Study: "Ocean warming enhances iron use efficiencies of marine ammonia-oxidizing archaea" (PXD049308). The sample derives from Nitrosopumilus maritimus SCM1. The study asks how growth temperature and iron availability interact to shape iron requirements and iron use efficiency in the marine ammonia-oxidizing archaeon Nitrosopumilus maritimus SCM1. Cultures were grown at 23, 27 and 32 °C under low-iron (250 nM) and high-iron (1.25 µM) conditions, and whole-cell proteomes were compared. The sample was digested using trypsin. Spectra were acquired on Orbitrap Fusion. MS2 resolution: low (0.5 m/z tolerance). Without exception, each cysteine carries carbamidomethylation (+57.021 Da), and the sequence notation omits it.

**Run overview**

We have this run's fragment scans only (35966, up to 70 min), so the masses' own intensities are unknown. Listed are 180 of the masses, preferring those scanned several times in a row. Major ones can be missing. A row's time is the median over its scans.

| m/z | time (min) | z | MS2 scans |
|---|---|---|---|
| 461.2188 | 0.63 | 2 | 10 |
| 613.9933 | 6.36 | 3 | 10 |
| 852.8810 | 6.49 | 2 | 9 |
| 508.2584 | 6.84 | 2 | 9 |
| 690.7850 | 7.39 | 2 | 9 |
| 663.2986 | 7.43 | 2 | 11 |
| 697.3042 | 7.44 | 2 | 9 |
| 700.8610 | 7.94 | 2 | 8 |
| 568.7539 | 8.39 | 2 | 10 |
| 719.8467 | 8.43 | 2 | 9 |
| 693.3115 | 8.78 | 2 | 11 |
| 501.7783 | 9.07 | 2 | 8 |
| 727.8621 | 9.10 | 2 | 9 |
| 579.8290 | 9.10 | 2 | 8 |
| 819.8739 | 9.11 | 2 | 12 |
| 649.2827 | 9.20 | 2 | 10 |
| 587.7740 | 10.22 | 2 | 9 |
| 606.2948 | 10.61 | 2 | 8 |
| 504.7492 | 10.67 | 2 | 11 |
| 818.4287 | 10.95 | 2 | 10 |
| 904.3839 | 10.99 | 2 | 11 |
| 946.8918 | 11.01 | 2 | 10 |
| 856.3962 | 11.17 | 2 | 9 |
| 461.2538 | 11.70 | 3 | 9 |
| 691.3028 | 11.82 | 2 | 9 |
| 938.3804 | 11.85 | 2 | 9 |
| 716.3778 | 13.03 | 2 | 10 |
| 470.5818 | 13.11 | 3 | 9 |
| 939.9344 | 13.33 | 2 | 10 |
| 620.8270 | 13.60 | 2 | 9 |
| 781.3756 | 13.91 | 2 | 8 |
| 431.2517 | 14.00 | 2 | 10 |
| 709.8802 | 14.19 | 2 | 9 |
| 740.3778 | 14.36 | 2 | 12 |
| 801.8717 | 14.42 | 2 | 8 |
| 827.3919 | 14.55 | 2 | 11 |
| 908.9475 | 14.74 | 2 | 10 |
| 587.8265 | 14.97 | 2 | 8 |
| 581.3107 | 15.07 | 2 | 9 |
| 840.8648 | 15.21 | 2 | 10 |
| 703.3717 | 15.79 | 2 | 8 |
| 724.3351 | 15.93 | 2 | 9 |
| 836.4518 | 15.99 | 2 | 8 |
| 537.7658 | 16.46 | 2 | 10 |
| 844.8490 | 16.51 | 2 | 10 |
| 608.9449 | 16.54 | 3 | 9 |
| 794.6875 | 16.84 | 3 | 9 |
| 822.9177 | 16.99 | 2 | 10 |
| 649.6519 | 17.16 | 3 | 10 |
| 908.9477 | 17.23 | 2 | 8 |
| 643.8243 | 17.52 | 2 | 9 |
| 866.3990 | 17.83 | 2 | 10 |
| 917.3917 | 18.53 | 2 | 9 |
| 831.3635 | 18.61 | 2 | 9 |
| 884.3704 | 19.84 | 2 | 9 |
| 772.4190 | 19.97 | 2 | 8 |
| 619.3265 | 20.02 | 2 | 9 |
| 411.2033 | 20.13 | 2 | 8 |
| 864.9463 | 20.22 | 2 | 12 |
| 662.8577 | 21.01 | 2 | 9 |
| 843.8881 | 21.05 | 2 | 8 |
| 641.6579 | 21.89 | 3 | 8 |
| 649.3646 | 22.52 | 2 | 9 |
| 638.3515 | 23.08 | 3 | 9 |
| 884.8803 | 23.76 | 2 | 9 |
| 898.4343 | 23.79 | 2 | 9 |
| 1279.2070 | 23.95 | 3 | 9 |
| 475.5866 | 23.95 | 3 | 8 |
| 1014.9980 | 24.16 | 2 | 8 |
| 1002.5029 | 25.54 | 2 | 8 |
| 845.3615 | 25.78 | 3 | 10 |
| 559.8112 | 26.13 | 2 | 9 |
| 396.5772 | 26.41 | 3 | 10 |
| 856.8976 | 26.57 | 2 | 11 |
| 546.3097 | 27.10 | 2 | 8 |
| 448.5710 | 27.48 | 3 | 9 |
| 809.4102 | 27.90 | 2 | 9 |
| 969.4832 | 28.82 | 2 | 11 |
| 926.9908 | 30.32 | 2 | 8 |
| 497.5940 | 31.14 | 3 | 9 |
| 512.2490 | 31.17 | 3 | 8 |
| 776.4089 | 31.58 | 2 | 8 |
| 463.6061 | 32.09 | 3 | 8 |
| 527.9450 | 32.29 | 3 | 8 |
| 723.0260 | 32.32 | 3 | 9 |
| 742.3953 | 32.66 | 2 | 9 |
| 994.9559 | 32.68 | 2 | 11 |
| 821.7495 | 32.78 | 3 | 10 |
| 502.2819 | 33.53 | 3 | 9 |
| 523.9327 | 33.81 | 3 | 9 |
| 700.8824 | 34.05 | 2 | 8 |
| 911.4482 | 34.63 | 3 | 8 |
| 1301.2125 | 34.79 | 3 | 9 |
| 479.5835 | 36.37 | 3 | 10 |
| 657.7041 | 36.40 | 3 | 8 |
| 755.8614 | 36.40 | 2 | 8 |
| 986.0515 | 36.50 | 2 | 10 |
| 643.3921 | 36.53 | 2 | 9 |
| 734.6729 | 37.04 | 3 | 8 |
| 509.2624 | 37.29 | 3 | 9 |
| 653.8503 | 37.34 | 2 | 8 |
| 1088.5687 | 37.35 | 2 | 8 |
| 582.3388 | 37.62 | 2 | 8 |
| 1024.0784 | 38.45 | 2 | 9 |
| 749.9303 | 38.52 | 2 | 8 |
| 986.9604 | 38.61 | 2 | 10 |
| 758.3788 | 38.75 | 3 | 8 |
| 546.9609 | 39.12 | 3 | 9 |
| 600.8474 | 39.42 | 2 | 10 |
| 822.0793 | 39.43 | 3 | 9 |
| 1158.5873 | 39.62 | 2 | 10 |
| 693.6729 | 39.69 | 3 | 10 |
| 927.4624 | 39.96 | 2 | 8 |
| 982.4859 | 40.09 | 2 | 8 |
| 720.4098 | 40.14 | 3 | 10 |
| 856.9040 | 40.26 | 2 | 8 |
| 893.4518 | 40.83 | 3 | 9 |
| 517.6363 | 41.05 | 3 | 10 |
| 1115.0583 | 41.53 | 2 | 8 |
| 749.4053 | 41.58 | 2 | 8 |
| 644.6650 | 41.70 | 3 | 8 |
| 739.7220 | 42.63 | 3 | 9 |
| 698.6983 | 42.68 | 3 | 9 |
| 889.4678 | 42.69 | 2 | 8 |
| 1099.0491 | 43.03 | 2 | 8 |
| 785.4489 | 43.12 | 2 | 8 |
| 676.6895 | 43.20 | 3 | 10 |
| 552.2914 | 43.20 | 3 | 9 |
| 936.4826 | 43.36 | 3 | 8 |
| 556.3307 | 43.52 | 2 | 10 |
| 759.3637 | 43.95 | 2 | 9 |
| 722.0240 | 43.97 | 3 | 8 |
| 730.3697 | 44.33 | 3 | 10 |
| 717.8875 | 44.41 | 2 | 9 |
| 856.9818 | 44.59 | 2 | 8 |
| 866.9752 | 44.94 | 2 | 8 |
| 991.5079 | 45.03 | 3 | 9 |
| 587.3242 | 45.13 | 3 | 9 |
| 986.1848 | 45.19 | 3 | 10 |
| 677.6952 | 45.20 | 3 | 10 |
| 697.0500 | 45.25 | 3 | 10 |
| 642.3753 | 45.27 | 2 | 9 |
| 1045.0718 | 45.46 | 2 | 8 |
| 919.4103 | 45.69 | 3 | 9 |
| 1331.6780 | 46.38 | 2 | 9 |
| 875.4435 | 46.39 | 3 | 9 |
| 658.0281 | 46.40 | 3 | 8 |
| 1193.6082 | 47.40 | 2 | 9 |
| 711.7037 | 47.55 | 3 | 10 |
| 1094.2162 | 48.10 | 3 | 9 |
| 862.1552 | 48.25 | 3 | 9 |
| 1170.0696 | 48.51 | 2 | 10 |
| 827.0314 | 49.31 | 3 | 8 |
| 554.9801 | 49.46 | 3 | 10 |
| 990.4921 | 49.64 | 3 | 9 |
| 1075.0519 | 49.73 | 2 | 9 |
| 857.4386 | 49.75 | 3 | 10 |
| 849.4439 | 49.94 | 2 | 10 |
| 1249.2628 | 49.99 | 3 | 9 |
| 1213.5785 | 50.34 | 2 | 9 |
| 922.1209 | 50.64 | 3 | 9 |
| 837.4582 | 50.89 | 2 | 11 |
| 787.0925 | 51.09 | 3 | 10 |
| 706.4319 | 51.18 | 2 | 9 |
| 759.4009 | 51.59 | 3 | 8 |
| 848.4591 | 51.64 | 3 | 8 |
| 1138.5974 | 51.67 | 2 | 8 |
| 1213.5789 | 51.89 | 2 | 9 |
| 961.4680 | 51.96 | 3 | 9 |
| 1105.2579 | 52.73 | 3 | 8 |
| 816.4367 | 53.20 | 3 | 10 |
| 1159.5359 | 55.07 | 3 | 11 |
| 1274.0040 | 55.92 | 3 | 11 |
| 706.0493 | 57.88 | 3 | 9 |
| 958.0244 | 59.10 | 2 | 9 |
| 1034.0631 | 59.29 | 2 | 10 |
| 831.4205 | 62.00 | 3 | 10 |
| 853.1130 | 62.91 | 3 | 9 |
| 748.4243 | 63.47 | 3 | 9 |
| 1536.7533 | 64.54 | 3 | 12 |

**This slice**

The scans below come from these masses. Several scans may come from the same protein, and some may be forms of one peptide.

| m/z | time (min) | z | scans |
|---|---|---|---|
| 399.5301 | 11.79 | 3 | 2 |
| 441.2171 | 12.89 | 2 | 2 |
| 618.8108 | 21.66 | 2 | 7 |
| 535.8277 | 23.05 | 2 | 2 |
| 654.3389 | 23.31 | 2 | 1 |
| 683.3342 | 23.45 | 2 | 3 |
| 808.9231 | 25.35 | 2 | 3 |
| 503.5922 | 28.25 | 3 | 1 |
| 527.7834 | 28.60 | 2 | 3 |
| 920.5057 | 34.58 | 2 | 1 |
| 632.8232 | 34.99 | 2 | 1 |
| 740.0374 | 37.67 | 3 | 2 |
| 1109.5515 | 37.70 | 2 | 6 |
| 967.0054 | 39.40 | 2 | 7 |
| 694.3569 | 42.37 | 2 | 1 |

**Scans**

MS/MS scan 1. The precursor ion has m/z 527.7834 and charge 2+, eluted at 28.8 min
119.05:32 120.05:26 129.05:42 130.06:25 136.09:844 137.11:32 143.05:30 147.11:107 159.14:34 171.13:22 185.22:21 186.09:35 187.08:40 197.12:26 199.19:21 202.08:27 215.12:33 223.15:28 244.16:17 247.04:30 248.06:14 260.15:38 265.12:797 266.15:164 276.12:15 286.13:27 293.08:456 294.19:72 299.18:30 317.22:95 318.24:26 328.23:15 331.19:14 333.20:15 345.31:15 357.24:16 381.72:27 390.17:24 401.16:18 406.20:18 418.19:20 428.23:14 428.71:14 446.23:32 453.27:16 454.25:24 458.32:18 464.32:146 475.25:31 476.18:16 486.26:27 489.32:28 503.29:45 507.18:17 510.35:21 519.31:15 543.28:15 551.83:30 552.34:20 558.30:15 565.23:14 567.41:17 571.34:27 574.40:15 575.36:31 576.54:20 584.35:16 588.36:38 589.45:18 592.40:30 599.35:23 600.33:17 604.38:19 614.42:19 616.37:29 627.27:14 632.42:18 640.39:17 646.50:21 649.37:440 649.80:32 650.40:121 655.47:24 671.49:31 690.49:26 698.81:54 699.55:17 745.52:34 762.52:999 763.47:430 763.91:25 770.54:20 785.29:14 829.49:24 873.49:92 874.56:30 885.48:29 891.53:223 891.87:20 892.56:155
Fragment ions:
- 147.11: y1
- 260.15: y2
- 317.22: y3
- 464.32: y4
- 592.40: y5
- 649.37: y6
- 762.52: y7
- 891.53: y8
- 293.08: b2
- 299.18: y3-H2O
- 575.36: y5-NH3
- 745.52: y7-NH3
- 873.49: y8-H2O
- 265.12: a2
- 763.47: y7 13C
Matches:
  YELGQFGIK 0.99

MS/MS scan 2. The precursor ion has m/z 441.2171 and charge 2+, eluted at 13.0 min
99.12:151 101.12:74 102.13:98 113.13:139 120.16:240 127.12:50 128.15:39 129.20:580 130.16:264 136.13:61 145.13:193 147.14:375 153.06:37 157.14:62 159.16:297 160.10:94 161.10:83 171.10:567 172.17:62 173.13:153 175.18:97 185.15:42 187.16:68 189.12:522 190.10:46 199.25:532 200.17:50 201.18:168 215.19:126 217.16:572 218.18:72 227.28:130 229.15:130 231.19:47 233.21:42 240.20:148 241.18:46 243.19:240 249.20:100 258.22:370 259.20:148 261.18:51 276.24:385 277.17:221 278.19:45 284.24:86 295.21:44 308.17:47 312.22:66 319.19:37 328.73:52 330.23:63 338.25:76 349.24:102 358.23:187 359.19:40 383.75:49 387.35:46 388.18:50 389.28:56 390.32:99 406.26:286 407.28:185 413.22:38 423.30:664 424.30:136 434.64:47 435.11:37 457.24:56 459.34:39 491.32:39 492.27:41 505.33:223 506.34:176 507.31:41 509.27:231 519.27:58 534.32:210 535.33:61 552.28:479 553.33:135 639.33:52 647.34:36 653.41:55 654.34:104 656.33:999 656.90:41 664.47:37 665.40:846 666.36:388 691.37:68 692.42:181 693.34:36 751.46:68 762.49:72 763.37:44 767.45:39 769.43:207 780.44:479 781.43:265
Fragment ions:
- 147.14: y1
- 276.24: y2
- 423.30: y3
- 552.28: y4
- 665.40: y5
- 780.44: y6
- 217.16: b2
- 330.23: b3
- 459.34: b4
- 129.20: y1-H2O
- 258.22: y2-H2O
- 406.26: y3-NH3
- 534.32: y4-H2O
- 762.49: y6-H2O
- 312.22: b3-H2O
- 189.12: a2
- 120.16: imm F
- 424.30: y3 13C
- 553.33: y4 13C
- 666.36: y5 13C
- 781.43: y6 13C
Matches:
  TDLEFEK 0.99

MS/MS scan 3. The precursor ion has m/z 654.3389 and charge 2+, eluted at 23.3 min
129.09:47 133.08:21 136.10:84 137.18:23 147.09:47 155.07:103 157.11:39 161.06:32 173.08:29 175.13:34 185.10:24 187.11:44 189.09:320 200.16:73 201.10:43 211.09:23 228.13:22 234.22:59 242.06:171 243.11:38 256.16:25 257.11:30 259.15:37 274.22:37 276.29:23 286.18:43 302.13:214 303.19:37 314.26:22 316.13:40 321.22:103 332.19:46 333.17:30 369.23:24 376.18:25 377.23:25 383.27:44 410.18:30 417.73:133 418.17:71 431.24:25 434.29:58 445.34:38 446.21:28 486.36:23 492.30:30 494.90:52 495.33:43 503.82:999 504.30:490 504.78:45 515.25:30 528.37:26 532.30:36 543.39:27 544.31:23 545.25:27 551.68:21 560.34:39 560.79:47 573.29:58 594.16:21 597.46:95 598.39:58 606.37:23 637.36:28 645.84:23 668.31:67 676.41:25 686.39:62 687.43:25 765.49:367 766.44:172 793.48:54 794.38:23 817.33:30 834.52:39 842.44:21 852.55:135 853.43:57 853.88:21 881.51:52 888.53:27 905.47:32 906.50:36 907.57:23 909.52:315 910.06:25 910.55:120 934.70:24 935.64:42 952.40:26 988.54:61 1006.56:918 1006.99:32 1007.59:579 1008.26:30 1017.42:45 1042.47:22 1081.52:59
Fragment ions:
- 147.09: y1
- 234.22: y2
- 321.22: y3
- 434.29: y4
- 597.46: y5
- 668.31: y6
- 765.49: y7
- 852.55: y8
- 909.52: y9
- 1006.56: y10
- 503.82: y10(2+)
- 189.09: b2
- 302.13: b3
- 543.39: b6
- 834.52: y8-H2O
- 417.73: y8-H2O(2+)
- 988.54: y10-H2O
- 161.06: a2
- 274.22: a3
- 136.10: imm Y
- 766.44: y7 13C
- 853.43: y8 13C
Matches:
  MGLPGSPAYISSK 0.99

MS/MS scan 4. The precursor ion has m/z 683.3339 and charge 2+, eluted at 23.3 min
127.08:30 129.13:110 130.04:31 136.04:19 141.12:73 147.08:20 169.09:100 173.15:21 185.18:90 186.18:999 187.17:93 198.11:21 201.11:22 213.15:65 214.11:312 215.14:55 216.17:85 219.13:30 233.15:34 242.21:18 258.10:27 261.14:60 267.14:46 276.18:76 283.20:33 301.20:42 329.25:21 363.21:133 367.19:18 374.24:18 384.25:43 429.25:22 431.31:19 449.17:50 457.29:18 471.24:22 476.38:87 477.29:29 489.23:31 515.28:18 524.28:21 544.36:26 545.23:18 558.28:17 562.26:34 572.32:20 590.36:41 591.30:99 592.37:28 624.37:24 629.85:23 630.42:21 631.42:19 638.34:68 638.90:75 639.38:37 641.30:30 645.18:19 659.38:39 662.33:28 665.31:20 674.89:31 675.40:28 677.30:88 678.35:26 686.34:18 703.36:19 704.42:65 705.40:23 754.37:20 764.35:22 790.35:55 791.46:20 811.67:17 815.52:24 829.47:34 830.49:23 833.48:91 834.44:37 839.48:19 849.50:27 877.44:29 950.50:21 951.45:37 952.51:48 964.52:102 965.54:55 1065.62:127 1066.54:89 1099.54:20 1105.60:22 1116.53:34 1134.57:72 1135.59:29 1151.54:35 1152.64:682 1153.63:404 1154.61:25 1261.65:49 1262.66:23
Fragment ions:
- 276.18: y2
- 363.21: y3
- 476.38: y4
- 591.30: y5
- 704.42: y6
- 833.48: y7
- 964.52: y8
- 1065.62: y9
- 1152.64: y10
- 214.11: b2
- 301.20: b3
- 662.33: b6
- 815.52: y7-H2O
- 1134.57: y10-H2O
- 283.20: b3-H2O
- 384.25: b4-H2O
- 515.28: b5-H2O
- 186.18: a2
- 477.29: y4 13C
- 592.37: y5 13C
- 705.40: y6 13C
- 834.44: y7 13C
- 965.54: y8 13C
- 1066.54: y9 13C
- 1153.63: y10 13C
Matches:
  NVSTMEIDISKE 0.99

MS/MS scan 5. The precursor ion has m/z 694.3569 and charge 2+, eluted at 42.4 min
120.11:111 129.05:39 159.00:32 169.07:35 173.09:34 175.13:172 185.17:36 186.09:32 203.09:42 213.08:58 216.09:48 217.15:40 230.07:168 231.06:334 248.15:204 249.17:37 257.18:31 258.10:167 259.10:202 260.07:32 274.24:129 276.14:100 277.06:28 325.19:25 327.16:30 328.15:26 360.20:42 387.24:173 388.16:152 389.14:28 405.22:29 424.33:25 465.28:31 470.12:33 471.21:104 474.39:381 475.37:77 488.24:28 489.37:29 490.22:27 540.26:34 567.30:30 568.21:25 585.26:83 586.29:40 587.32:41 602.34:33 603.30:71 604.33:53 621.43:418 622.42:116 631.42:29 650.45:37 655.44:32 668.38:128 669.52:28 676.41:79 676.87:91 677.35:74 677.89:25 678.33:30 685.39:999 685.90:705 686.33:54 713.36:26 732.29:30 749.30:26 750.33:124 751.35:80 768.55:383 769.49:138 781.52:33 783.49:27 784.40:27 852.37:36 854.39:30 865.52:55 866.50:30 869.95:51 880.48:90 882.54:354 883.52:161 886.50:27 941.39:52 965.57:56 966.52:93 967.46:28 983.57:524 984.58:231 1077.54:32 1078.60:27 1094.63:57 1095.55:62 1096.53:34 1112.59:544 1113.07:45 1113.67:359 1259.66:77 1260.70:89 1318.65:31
Fragment ions:
- 175.13: y1
- 274.24: y2
- 474.39: y4
- 621.43: y5
- 768.55: y6
- 882.54: y7
- 983.57: y8
- 1112.59: y9
- 1259.66: y10
- 276.14: b2
- 405.22: b3
- 257.18: y2-NH3
- 865.52: y7-NH3
- 965.57: y8-H2O
- 966.52: y8-NH3
- 1094.63: y9-H2O
- 1095.55: y9-NH3
- 258.10: b2-H2O
- 259.10: b2-NH3
- 488.24: b4-H2O
- 489.37: b4-NH3
- 602.34: b5-H2O
- 603.30: b5-NH3
- 749.30: b6-H2O
- 750.33: b6-NH3
- 248.15: a2
- 886.50: a7
- 387.24: b3-H2O or y3
- 685.39: parent-H2O(2+)
- 120.11: imm F
- 475.37: y4 13C
- 622.42: y5 13C
- 769.49: y6 13C
- 866.50: y7-NH3 13C
- 883.52: y7 13C
- 967.46: y8-NH3 13C
- 984.58: y8 13C
Matches:
  QFETNFFSIVR 0.99

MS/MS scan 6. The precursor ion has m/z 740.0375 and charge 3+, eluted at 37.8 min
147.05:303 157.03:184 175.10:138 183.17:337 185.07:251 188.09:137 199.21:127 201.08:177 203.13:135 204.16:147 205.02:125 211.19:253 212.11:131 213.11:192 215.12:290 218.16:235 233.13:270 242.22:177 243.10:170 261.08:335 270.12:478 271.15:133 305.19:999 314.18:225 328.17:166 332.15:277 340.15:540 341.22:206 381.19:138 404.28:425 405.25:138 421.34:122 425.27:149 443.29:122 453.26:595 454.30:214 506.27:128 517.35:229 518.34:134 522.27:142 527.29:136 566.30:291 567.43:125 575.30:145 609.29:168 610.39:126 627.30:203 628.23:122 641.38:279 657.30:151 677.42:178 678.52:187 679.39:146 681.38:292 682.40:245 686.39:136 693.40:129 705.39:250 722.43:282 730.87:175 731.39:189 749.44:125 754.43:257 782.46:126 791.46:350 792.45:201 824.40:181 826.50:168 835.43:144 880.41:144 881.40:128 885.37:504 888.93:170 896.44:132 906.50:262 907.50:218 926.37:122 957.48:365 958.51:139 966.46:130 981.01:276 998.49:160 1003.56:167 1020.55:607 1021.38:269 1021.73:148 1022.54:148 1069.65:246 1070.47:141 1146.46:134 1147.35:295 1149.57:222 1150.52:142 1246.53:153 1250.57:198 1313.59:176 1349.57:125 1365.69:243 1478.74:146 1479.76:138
Fragment ions:
- 218.16: y2
- 305.19: y3
- 404.28: y4
- 517.35: y5
- 677.42: y6
- 791.46: y7
- 906.50: y8
- 1020.55: y9
- 1149.57: y10
- 575.30: y10(2+)
- 1250.57: y11
- 1365.69: y12
- 1478.74: y13
- 175.10: b2
- 627.30: b6
- 1069.65: b10
- 957.48: b17(2+)
- 270.12: b3-H2O
- 722.43: b7-H2O
- 147.05: y1 or a2
- 405.25: y4 13C
- 792.45: y7 13C
- 1021.38: y9 13C
- 1070.47: b10 13C
- 1150.52: y10 13C
- 1479.76: y13 13C
Matches:
  SSIPIEILDTENDNCIVSAK 0.99

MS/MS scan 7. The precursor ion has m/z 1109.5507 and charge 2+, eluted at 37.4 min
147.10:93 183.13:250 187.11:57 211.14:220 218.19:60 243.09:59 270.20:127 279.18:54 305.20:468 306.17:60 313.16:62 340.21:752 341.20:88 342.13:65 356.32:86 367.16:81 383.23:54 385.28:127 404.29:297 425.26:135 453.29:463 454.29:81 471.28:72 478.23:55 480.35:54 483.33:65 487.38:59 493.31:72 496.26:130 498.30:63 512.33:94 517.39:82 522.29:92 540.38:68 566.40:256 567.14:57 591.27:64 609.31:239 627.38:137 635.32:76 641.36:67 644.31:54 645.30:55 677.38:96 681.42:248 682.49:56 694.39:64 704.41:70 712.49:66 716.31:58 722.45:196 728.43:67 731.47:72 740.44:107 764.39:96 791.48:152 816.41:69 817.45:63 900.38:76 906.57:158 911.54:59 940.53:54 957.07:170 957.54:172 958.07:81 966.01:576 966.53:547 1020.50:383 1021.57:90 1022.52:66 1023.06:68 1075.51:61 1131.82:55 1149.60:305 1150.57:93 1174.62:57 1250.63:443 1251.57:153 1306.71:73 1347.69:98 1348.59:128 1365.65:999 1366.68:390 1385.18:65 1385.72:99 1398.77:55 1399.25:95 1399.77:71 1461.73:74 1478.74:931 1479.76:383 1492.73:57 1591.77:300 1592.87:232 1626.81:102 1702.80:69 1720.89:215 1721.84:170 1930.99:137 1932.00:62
The same neutral mass as scan 6, at another charge and at about the same time. Shared peaks include that scan's y6, y7, y8, y9, y10, y11, y12 and y13.
Fragment ions:
- 218.19: y2
- 305.20: y3
- 404.29: y4
- 517.39: y5
- 677.38: y6
- 791.48: y7
- 906.57: y8
- 1020.50: y9
- 1149.60: y10
- 1250.63: y11
- 1365.65: y12
- 1478.74: y13
- 1591.77: y14
- 1720.89: y15
- 1930.99: y17
- 966.01: y17(2+)
- 385.28: b4
- 498.30: b5
- 627.38: b6
- 740.44: b7
- 566.40: y10-H2O(2+)
- 1347.69: y12-H2O
- 1348.59: y12-NH3
- 1461.73: y13-NH3
- 1702.80: y15-H2O
- 957.07: y17-H2O(2+)
- 270.20: b3-H2O
- 367.16: b4-H2O
- 480.35: b5-H2O
- 609.31: b6-H2O
- 722.45: b7-H2O
- 712.49: a7
- 940.53: a9
- 1399.77: a13
- 147.10: a2 or y1
- 1021.57: y9 13C
- 1150.57: y10 13C
- 1251.57: y11 13C
- 1366.68: y12 13C
- 1479.76: y13 13C
- 1592.87: y14 13C
- 1721.84: y15 13C
- 1932.00: y17 13C
Matches:
  SSIPIEILDTENDNCIVSAK 0.99

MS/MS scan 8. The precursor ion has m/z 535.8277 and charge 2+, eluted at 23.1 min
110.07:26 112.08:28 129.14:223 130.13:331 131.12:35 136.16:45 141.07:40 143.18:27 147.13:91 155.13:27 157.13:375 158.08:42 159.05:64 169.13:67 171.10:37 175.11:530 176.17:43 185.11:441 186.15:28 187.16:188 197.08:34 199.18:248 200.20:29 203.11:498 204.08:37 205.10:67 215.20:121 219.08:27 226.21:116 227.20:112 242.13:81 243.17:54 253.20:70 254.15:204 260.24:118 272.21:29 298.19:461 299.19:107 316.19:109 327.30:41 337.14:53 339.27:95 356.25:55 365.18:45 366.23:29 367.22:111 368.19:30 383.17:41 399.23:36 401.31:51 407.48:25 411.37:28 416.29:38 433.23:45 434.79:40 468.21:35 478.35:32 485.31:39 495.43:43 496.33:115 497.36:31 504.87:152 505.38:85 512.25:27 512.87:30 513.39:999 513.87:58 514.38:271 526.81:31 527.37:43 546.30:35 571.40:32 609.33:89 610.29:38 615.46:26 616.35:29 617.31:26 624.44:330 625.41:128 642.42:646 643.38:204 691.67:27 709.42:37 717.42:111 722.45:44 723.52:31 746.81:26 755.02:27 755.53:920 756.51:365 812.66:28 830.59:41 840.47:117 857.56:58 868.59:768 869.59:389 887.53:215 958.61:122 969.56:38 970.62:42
Fragment ions:
- 147.13: y1
- 260.24: y2
- 416.29: y4
- 513.39: y5
- 642.42: y6
- 755.53: y7
- 868.59: y8
- 969.56: y9
- 203.11: b2
- 316.19: b3
- 129.14: y1-H2O
- 130.13: y1-NH3
- 242.13: y2-H2O
- 496.33: y5-NH3
- 185.11: b2-H2O
- 298.19: b3-H2O
- 411.37: b4-H2O
- 175.11: a2
- 401.31: a4
- 497.36: y5-NH3 13C
- 643.38: y6 13C
- 756.51: y7 13C
- 869.59: y8 13C
Matches:
  TTLIEPGVIK 0.99

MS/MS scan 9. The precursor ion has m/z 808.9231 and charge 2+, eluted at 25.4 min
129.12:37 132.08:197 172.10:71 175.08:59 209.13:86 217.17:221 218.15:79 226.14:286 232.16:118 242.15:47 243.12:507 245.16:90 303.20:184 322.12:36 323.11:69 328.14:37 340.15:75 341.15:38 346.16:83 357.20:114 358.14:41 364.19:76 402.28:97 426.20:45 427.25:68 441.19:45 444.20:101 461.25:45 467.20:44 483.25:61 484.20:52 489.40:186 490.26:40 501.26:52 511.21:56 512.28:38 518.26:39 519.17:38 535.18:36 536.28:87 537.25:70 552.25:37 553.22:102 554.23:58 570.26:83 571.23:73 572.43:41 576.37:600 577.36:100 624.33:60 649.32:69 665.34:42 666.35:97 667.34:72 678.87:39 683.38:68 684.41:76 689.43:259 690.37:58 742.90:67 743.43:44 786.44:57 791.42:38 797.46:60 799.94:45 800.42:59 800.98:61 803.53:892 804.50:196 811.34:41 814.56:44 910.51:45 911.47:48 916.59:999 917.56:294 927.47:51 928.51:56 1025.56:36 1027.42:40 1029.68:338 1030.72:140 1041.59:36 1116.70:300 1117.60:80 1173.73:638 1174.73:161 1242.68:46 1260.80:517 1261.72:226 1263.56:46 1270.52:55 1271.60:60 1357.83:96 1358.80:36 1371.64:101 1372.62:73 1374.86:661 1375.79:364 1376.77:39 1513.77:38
Fragment ions:
- 175.08: y1
- 232.16: y2
- 303.20: y3
- 402.28: y4
- 489.40: y5
- 576.37: y6
- 689.43: y7
- 803.53: y8
- 916.59: y9
- 1029.68: y10
- 1116.70: y11
- 1173.73: y12
- 1260.80: y13
- 1374.86: y14
- 243.12: b2
- 357.20: b3
- 444.20: b4
- 501.26: b5
- 814.56: b8
- 928.51: b9
- 1041.59: b10
- 1242.68: y13-H2O
- 226.14: b2-NH3
- 340.15: b3-NH3
- 426.20: b4-H2O
- 427.25: b4-NH3
- 483.25: b5-H2O
- 570.26: b6-H2O
- 683.38: b7-H2O
- 684.41: b7-NH3
- 797.46: b8-NH3
- 910.51: b9-H2O
- 911.47: b9-NH3
- 1357.83: y14-NH3 or a14
- 799.94: parent-H2O(2+)
- 490.26: y5 13C
- 577.36: y6 13C
- 690.37: y7 13C
- 804.50: y8 13C
- 917.56: y9 13C
- 1030.72: y10 13C
- 1117.60: y11 13C
- 1174.73: y12 13C
- 1261.72: y13 13C
- 1375.79: y14 13C
Matches:
  NQNSGSIINISSVAGR 0.99

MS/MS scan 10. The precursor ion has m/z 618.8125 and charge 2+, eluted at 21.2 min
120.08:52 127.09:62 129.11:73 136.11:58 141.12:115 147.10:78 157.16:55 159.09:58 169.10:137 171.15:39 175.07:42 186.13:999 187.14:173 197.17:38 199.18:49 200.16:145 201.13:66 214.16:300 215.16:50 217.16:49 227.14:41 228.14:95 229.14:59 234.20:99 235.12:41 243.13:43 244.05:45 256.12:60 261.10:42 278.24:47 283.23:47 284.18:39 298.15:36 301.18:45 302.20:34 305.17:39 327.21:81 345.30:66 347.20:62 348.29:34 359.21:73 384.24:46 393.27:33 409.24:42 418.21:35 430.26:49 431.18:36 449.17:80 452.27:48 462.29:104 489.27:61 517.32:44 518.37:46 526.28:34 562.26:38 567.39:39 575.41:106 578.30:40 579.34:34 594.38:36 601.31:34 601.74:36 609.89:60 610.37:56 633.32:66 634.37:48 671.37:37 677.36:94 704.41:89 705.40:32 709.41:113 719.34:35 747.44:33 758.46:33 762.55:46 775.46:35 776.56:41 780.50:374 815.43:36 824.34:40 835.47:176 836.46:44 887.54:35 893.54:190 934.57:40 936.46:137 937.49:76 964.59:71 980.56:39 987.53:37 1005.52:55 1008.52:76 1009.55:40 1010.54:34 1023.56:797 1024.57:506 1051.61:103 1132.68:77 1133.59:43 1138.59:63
Relative to scan 4, this peptide measures about 129.04 Da lighter. Recurring here: scan 4's b2 and b3. Moved by the same mass: scan 4's y2 to 147.10 (y1 here), y3 to 234.20 (y2 here), y4 to 347.20 (y3 here), y5 to 462.29 (y4 here), y6 to 575.41 (y5 here).
Fragment ions:
- 147.10: y1
- 234.20: y2
- 347.20: y3
- 462.29: y4
- 575.41: y5
- 704.41: y6
- 835.47: y7
- 936.46: y8
- 1023.56: y9
- 214.16: b2
- 301.18: b3
- 775.46: b7
- 129.11: y1-H2O
- 217.16: y2-NH3
- 1005.52: y9-H2O
- 197.17: b2-NH3
- 283.23: b3-H2O
- 384.24: b4-H2O
- 758.46: b7-NH3
- 186.13: a2
- 747.44: a7
- 705.40: y6 13C
- 836.46: y7 13C
- 937.49: y8 13C
- 1024.57: y9 13C
Matches:
  NVSTMEIDISK 0.99

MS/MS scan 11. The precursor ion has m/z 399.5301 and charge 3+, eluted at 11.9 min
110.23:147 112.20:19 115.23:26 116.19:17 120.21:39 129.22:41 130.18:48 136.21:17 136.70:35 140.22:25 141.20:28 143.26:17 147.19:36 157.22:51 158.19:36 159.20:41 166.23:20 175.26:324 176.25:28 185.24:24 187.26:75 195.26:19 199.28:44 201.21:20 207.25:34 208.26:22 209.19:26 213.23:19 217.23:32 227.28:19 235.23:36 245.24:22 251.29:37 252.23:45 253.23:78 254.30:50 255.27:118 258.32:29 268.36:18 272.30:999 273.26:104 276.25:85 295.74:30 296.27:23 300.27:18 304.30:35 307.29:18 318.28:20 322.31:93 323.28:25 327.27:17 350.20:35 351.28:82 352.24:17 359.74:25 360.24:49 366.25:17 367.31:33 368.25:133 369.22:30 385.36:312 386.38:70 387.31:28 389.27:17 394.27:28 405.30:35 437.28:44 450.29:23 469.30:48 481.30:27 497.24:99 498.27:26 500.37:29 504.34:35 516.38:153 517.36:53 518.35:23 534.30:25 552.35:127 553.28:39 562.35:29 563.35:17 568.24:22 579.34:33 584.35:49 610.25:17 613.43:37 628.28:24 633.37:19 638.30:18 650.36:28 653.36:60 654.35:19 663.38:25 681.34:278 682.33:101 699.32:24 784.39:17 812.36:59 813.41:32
Fragment ions:
- 175.26: y1
- 272.30: y2
- 385.36: y3
- 516.38: y4
- 185.24: b2
- 322.31: b3
- 437.28: b4
- 552.35: b5
- 681.34: b6
- 812.36: b7
- 255.27: y2-NH3
- 368.25: y3-NH3
- 304.30: b3-H2O
- 110.23: imm H
- 369.22: y3-NH3 13C
- 386.38: y3 13C
- 517.36: y4 13C
- 553.28: b5 13C
- 682.33: b6 13C
- 813.41: b7 13C
Matches:
  AIHDDEMLPR 0.99

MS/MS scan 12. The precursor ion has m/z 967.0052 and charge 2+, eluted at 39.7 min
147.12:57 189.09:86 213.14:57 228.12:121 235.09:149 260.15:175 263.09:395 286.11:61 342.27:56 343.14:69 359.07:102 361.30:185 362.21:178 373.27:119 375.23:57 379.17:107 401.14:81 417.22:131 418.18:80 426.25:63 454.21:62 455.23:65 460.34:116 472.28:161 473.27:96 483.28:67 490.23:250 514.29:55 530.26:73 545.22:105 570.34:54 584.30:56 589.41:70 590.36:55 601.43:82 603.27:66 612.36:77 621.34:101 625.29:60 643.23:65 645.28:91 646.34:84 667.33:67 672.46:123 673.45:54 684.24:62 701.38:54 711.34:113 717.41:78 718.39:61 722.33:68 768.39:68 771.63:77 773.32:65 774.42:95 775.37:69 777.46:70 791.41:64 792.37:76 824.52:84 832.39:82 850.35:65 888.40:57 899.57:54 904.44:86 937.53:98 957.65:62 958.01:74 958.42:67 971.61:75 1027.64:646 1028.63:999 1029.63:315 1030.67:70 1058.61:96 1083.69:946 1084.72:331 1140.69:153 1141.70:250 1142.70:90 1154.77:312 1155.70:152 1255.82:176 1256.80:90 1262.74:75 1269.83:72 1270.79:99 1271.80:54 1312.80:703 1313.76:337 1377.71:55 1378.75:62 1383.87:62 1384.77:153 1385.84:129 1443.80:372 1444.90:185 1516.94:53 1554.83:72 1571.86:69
Fragment ions:
- 147.12: y1
- 260.15: y2
- 373.27: y3
- 601.43: y5
- 672.46: y6
- 771.63: y7
- 899.57: y8
- 1083.69: y10
- 1154.77: y11
- 1255.82: y12
- 1312.80: y13
- 1443.80: y14
- 1571.86: y15
- 263.09: b2
- 362.21: b3
- 490.23: b4
- 621.34: b5
- 850.35: b8
- 584.30: y5-NH3
- 1554.83: y15-NH3
- 603.27: b5-H2O
- 832.39: b8-H2O
- 235.09: a2
- 472.28: y4 or b4-H2O
- 958.01: parent-H2O(2+)
- 673.45: y6 13C
- 1084.72: y10 13C
- 1155.70: y11 13C
- 1256.80: y12 13C
- 1313.76: y13 13C
- 1444.90: y14 13C
Matches:
  MMVQMGTAPSQVAEVIIK 0.99

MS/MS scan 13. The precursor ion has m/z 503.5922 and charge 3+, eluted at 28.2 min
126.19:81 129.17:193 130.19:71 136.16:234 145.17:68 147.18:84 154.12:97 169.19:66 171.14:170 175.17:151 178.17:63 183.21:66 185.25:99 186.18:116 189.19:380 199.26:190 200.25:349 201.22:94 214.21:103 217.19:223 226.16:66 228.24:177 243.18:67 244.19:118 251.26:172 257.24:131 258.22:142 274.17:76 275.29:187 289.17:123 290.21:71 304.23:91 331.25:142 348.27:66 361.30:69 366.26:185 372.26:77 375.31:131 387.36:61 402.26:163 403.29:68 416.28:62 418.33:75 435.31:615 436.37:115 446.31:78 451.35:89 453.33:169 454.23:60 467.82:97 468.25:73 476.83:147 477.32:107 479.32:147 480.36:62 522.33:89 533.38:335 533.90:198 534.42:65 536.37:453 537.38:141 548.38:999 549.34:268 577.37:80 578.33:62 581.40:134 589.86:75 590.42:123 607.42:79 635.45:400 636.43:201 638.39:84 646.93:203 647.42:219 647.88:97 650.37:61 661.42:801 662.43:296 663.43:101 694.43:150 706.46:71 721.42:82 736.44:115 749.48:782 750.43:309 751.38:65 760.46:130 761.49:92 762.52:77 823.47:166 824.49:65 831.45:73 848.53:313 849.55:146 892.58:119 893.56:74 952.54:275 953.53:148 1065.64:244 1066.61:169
Fragment ions:
- 175.17: y1
- 453.33: y3
- 581.40: y4
- 694.43: y5
- 823.47: y6
- 952.54: y7
- 476.83: y7(2+)
- 1065.64: y8
- 533.38: y8(2+)
- 589.86: y9(2+)
- 646.93: y10(2+)
- 217.19: b2
- 331.25: b3
- 435.31: y3-H2O
- 189.19: a2
- 136.16: imm Y
- 436.37: y3-H2O 13C
- 454.23: y3 13C
- 824.49: y6 13C
- 953.53: y7 13C
- 1066.61: y8 13C
Matches:
  SENIIEELKYDR 0.99

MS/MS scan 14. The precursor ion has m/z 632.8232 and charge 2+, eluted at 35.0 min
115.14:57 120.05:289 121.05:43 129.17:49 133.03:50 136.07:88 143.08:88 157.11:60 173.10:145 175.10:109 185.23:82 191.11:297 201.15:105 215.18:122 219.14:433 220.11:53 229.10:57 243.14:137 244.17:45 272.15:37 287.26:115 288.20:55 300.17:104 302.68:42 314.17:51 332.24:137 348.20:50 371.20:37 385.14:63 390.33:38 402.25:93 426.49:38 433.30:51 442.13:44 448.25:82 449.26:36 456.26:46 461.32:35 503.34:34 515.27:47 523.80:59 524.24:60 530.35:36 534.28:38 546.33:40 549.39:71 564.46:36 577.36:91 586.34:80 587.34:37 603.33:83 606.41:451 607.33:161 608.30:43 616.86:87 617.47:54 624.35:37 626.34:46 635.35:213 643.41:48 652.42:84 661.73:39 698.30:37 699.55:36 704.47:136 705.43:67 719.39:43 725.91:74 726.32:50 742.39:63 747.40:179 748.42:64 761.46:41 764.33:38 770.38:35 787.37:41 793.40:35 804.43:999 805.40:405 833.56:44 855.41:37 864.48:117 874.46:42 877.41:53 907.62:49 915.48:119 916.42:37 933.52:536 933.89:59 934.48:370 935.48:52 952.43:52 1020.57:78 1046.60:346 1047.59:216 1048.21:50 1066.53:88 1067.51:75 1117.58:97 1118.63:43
Fragment ions:
- 175.10: y1
- 288.20: y2
- 448.25: y3
- 577.36: y4
- 747.40: y6
- 804.43: y7
- 933.52: y8
- 1046.60: y9
- 523.80: y9(2+)
- 1117.58: y10
- 219.14: b2
- 332.24: b3
- 461.32: b4
- 157.11: y1-H2O
- 787.37: y7-NH3
- 915.48: y8-H2O
- 201.15: b2-H2O
- 314.17: b3-H2O
- 191.11: a2
- 433.30: a4
- 603.33: a6
- 748.42: y6 13C
- 805.40: y7 13C
- 1047.59: y9 13C
- 1118.63: y10 13C
Matches:
  FALEGLGECLR 0.99

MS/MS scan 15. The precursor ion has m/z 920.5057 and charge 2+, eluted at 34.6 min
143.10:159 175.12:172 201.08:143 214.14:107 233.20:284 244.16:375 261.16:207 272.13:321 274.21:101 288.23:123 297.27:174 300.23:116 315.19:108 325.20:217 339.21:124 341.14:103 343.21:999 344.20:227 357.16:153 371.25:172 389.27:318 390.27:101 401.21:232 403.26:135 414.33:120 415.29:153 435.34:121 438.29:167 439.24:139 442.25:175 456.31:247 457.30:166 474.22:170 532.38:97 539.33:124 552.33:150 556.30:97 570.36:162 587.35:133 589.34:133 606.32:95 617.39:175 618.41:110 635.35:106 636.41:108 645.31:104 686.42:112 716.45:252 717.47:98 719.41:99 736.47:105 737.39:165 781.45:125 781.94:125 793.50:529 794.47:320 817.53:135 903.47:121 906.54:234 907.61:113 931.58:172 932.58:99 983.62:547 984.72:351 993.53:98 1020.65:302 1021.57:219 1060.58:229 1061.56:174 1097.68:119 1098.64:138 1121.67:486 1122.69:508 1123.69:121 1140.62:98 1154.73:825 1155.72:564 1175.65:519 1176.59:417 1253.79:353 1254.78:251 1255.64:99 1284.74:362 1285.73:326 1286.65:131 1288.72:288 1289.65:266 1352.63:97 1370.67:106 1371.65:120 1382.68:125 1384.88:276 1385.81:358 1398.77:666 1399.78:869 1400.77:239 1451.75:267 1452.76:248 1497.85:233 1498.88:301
Fragment ions:
- 617.39: y6
- 716.45: y7
- 983.62: y10
- 1097.68: y11
- 1154.73: y12
- 1253.79: y13
- 1384.88: y14
- 1497.85: y15
- 244.16: b2
- 343.21: b3
- 456.31: b4
- 587.35: b5
- 686.42: b6
- 325.20: b3-H2O
- 438.29: b4-H2O
- 570.36: b5-NH3
- 315.19: a3
- 717.47: y7 13C
- 984.72: y10 13C
- 1155.72: y12 13C
- 1254.78: y13 13C
Matches:
  ENVIMVGNPAVVSLNGVK 0.99

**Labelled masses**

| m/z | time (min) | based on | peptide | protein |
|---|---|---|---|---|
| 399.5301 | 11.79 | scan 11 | AIHDDEMLPR | Short-chain dehydrogenase/reductase SDR (A9A2H8) |
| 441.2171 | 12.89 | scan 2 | TDLEFEK | Short-chain dehydrogenase/reductase SDR (A9A2H8) |
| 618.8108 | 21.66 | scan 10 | NVSTMEIDISK | DNA-binding protein (A9A3B1) |
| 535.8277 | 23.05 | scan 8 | TTLIEPGVIK | Short-chain dehydrogenase/reductase SDR (A9A2H8) |
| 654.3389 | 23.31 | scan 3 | MGLPGSPAYISSK | Short-chain dehydrogenase/reductase SDR (A9A2H8) |
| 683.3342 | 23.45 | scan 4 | NVSTMEIDISKE | DNA-binding protein (A9A3B1) |
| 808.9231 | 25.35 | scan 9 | NQNSGSIINISSVAGR | Short-chain dehydrogenase/reductase SDR (A9A2H8) |
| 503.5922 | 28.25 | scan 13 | SENIIEELKYDR | Uncharacterized protein (A9A168) |
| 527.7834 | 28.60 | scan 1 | YELGQFGIK | Short-chain dehydrogenase/reductase SDR (A9A2H8) |
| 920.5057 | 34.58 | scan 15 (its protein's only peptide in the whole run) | ENVIMVGNPAVVSLNGVK | polB (rests on one peptide) |
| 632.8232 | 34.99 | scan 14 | FALEGLGECLR | Short-chain dehydrogenase/reductase SDR (A9A2H8) |
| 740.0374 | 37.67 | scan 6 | SSIPIEILDTENDNCIVSAK | Uncharacterized protein (A9A168) |
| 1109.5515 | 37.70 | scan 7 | SSIPIEILDTENDNCIVSAK | Uncharacterized protein (A9A168) |
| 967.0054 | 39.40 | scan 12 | MMVQMGTAPSQVAEVIIK | Short-chain dehydrogenase/reductase SDR (A9A2H8) |
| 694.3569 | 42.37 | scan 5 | QFETNFFSIVR | Short-chain dehydrogenase/reductase SDR (A9A2H8) |

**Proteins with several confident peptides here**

- Scans 1, 2, 3, 5, 8, 9, 11, 12 and 14: 9 peptides of Short-chain dehydrogenase/reductase SDR (Nmar_1321, A9A2H8). These scans cover residues 106-116, 127-185, 216-243 and 261-267 of its 276 residues.
- Scans 4 and 10: 2 peptides of DNA-binding protein (Nmar_0644, A9A3B1). These scans cover residues 66-77 of its 77 residues.
- Scans 6, 7 and 13: 2 peptides of Uncharacterized protein (Nmar_0458, A9A168). These scans cover residues 54-73 and 87-98 of its 148 residues.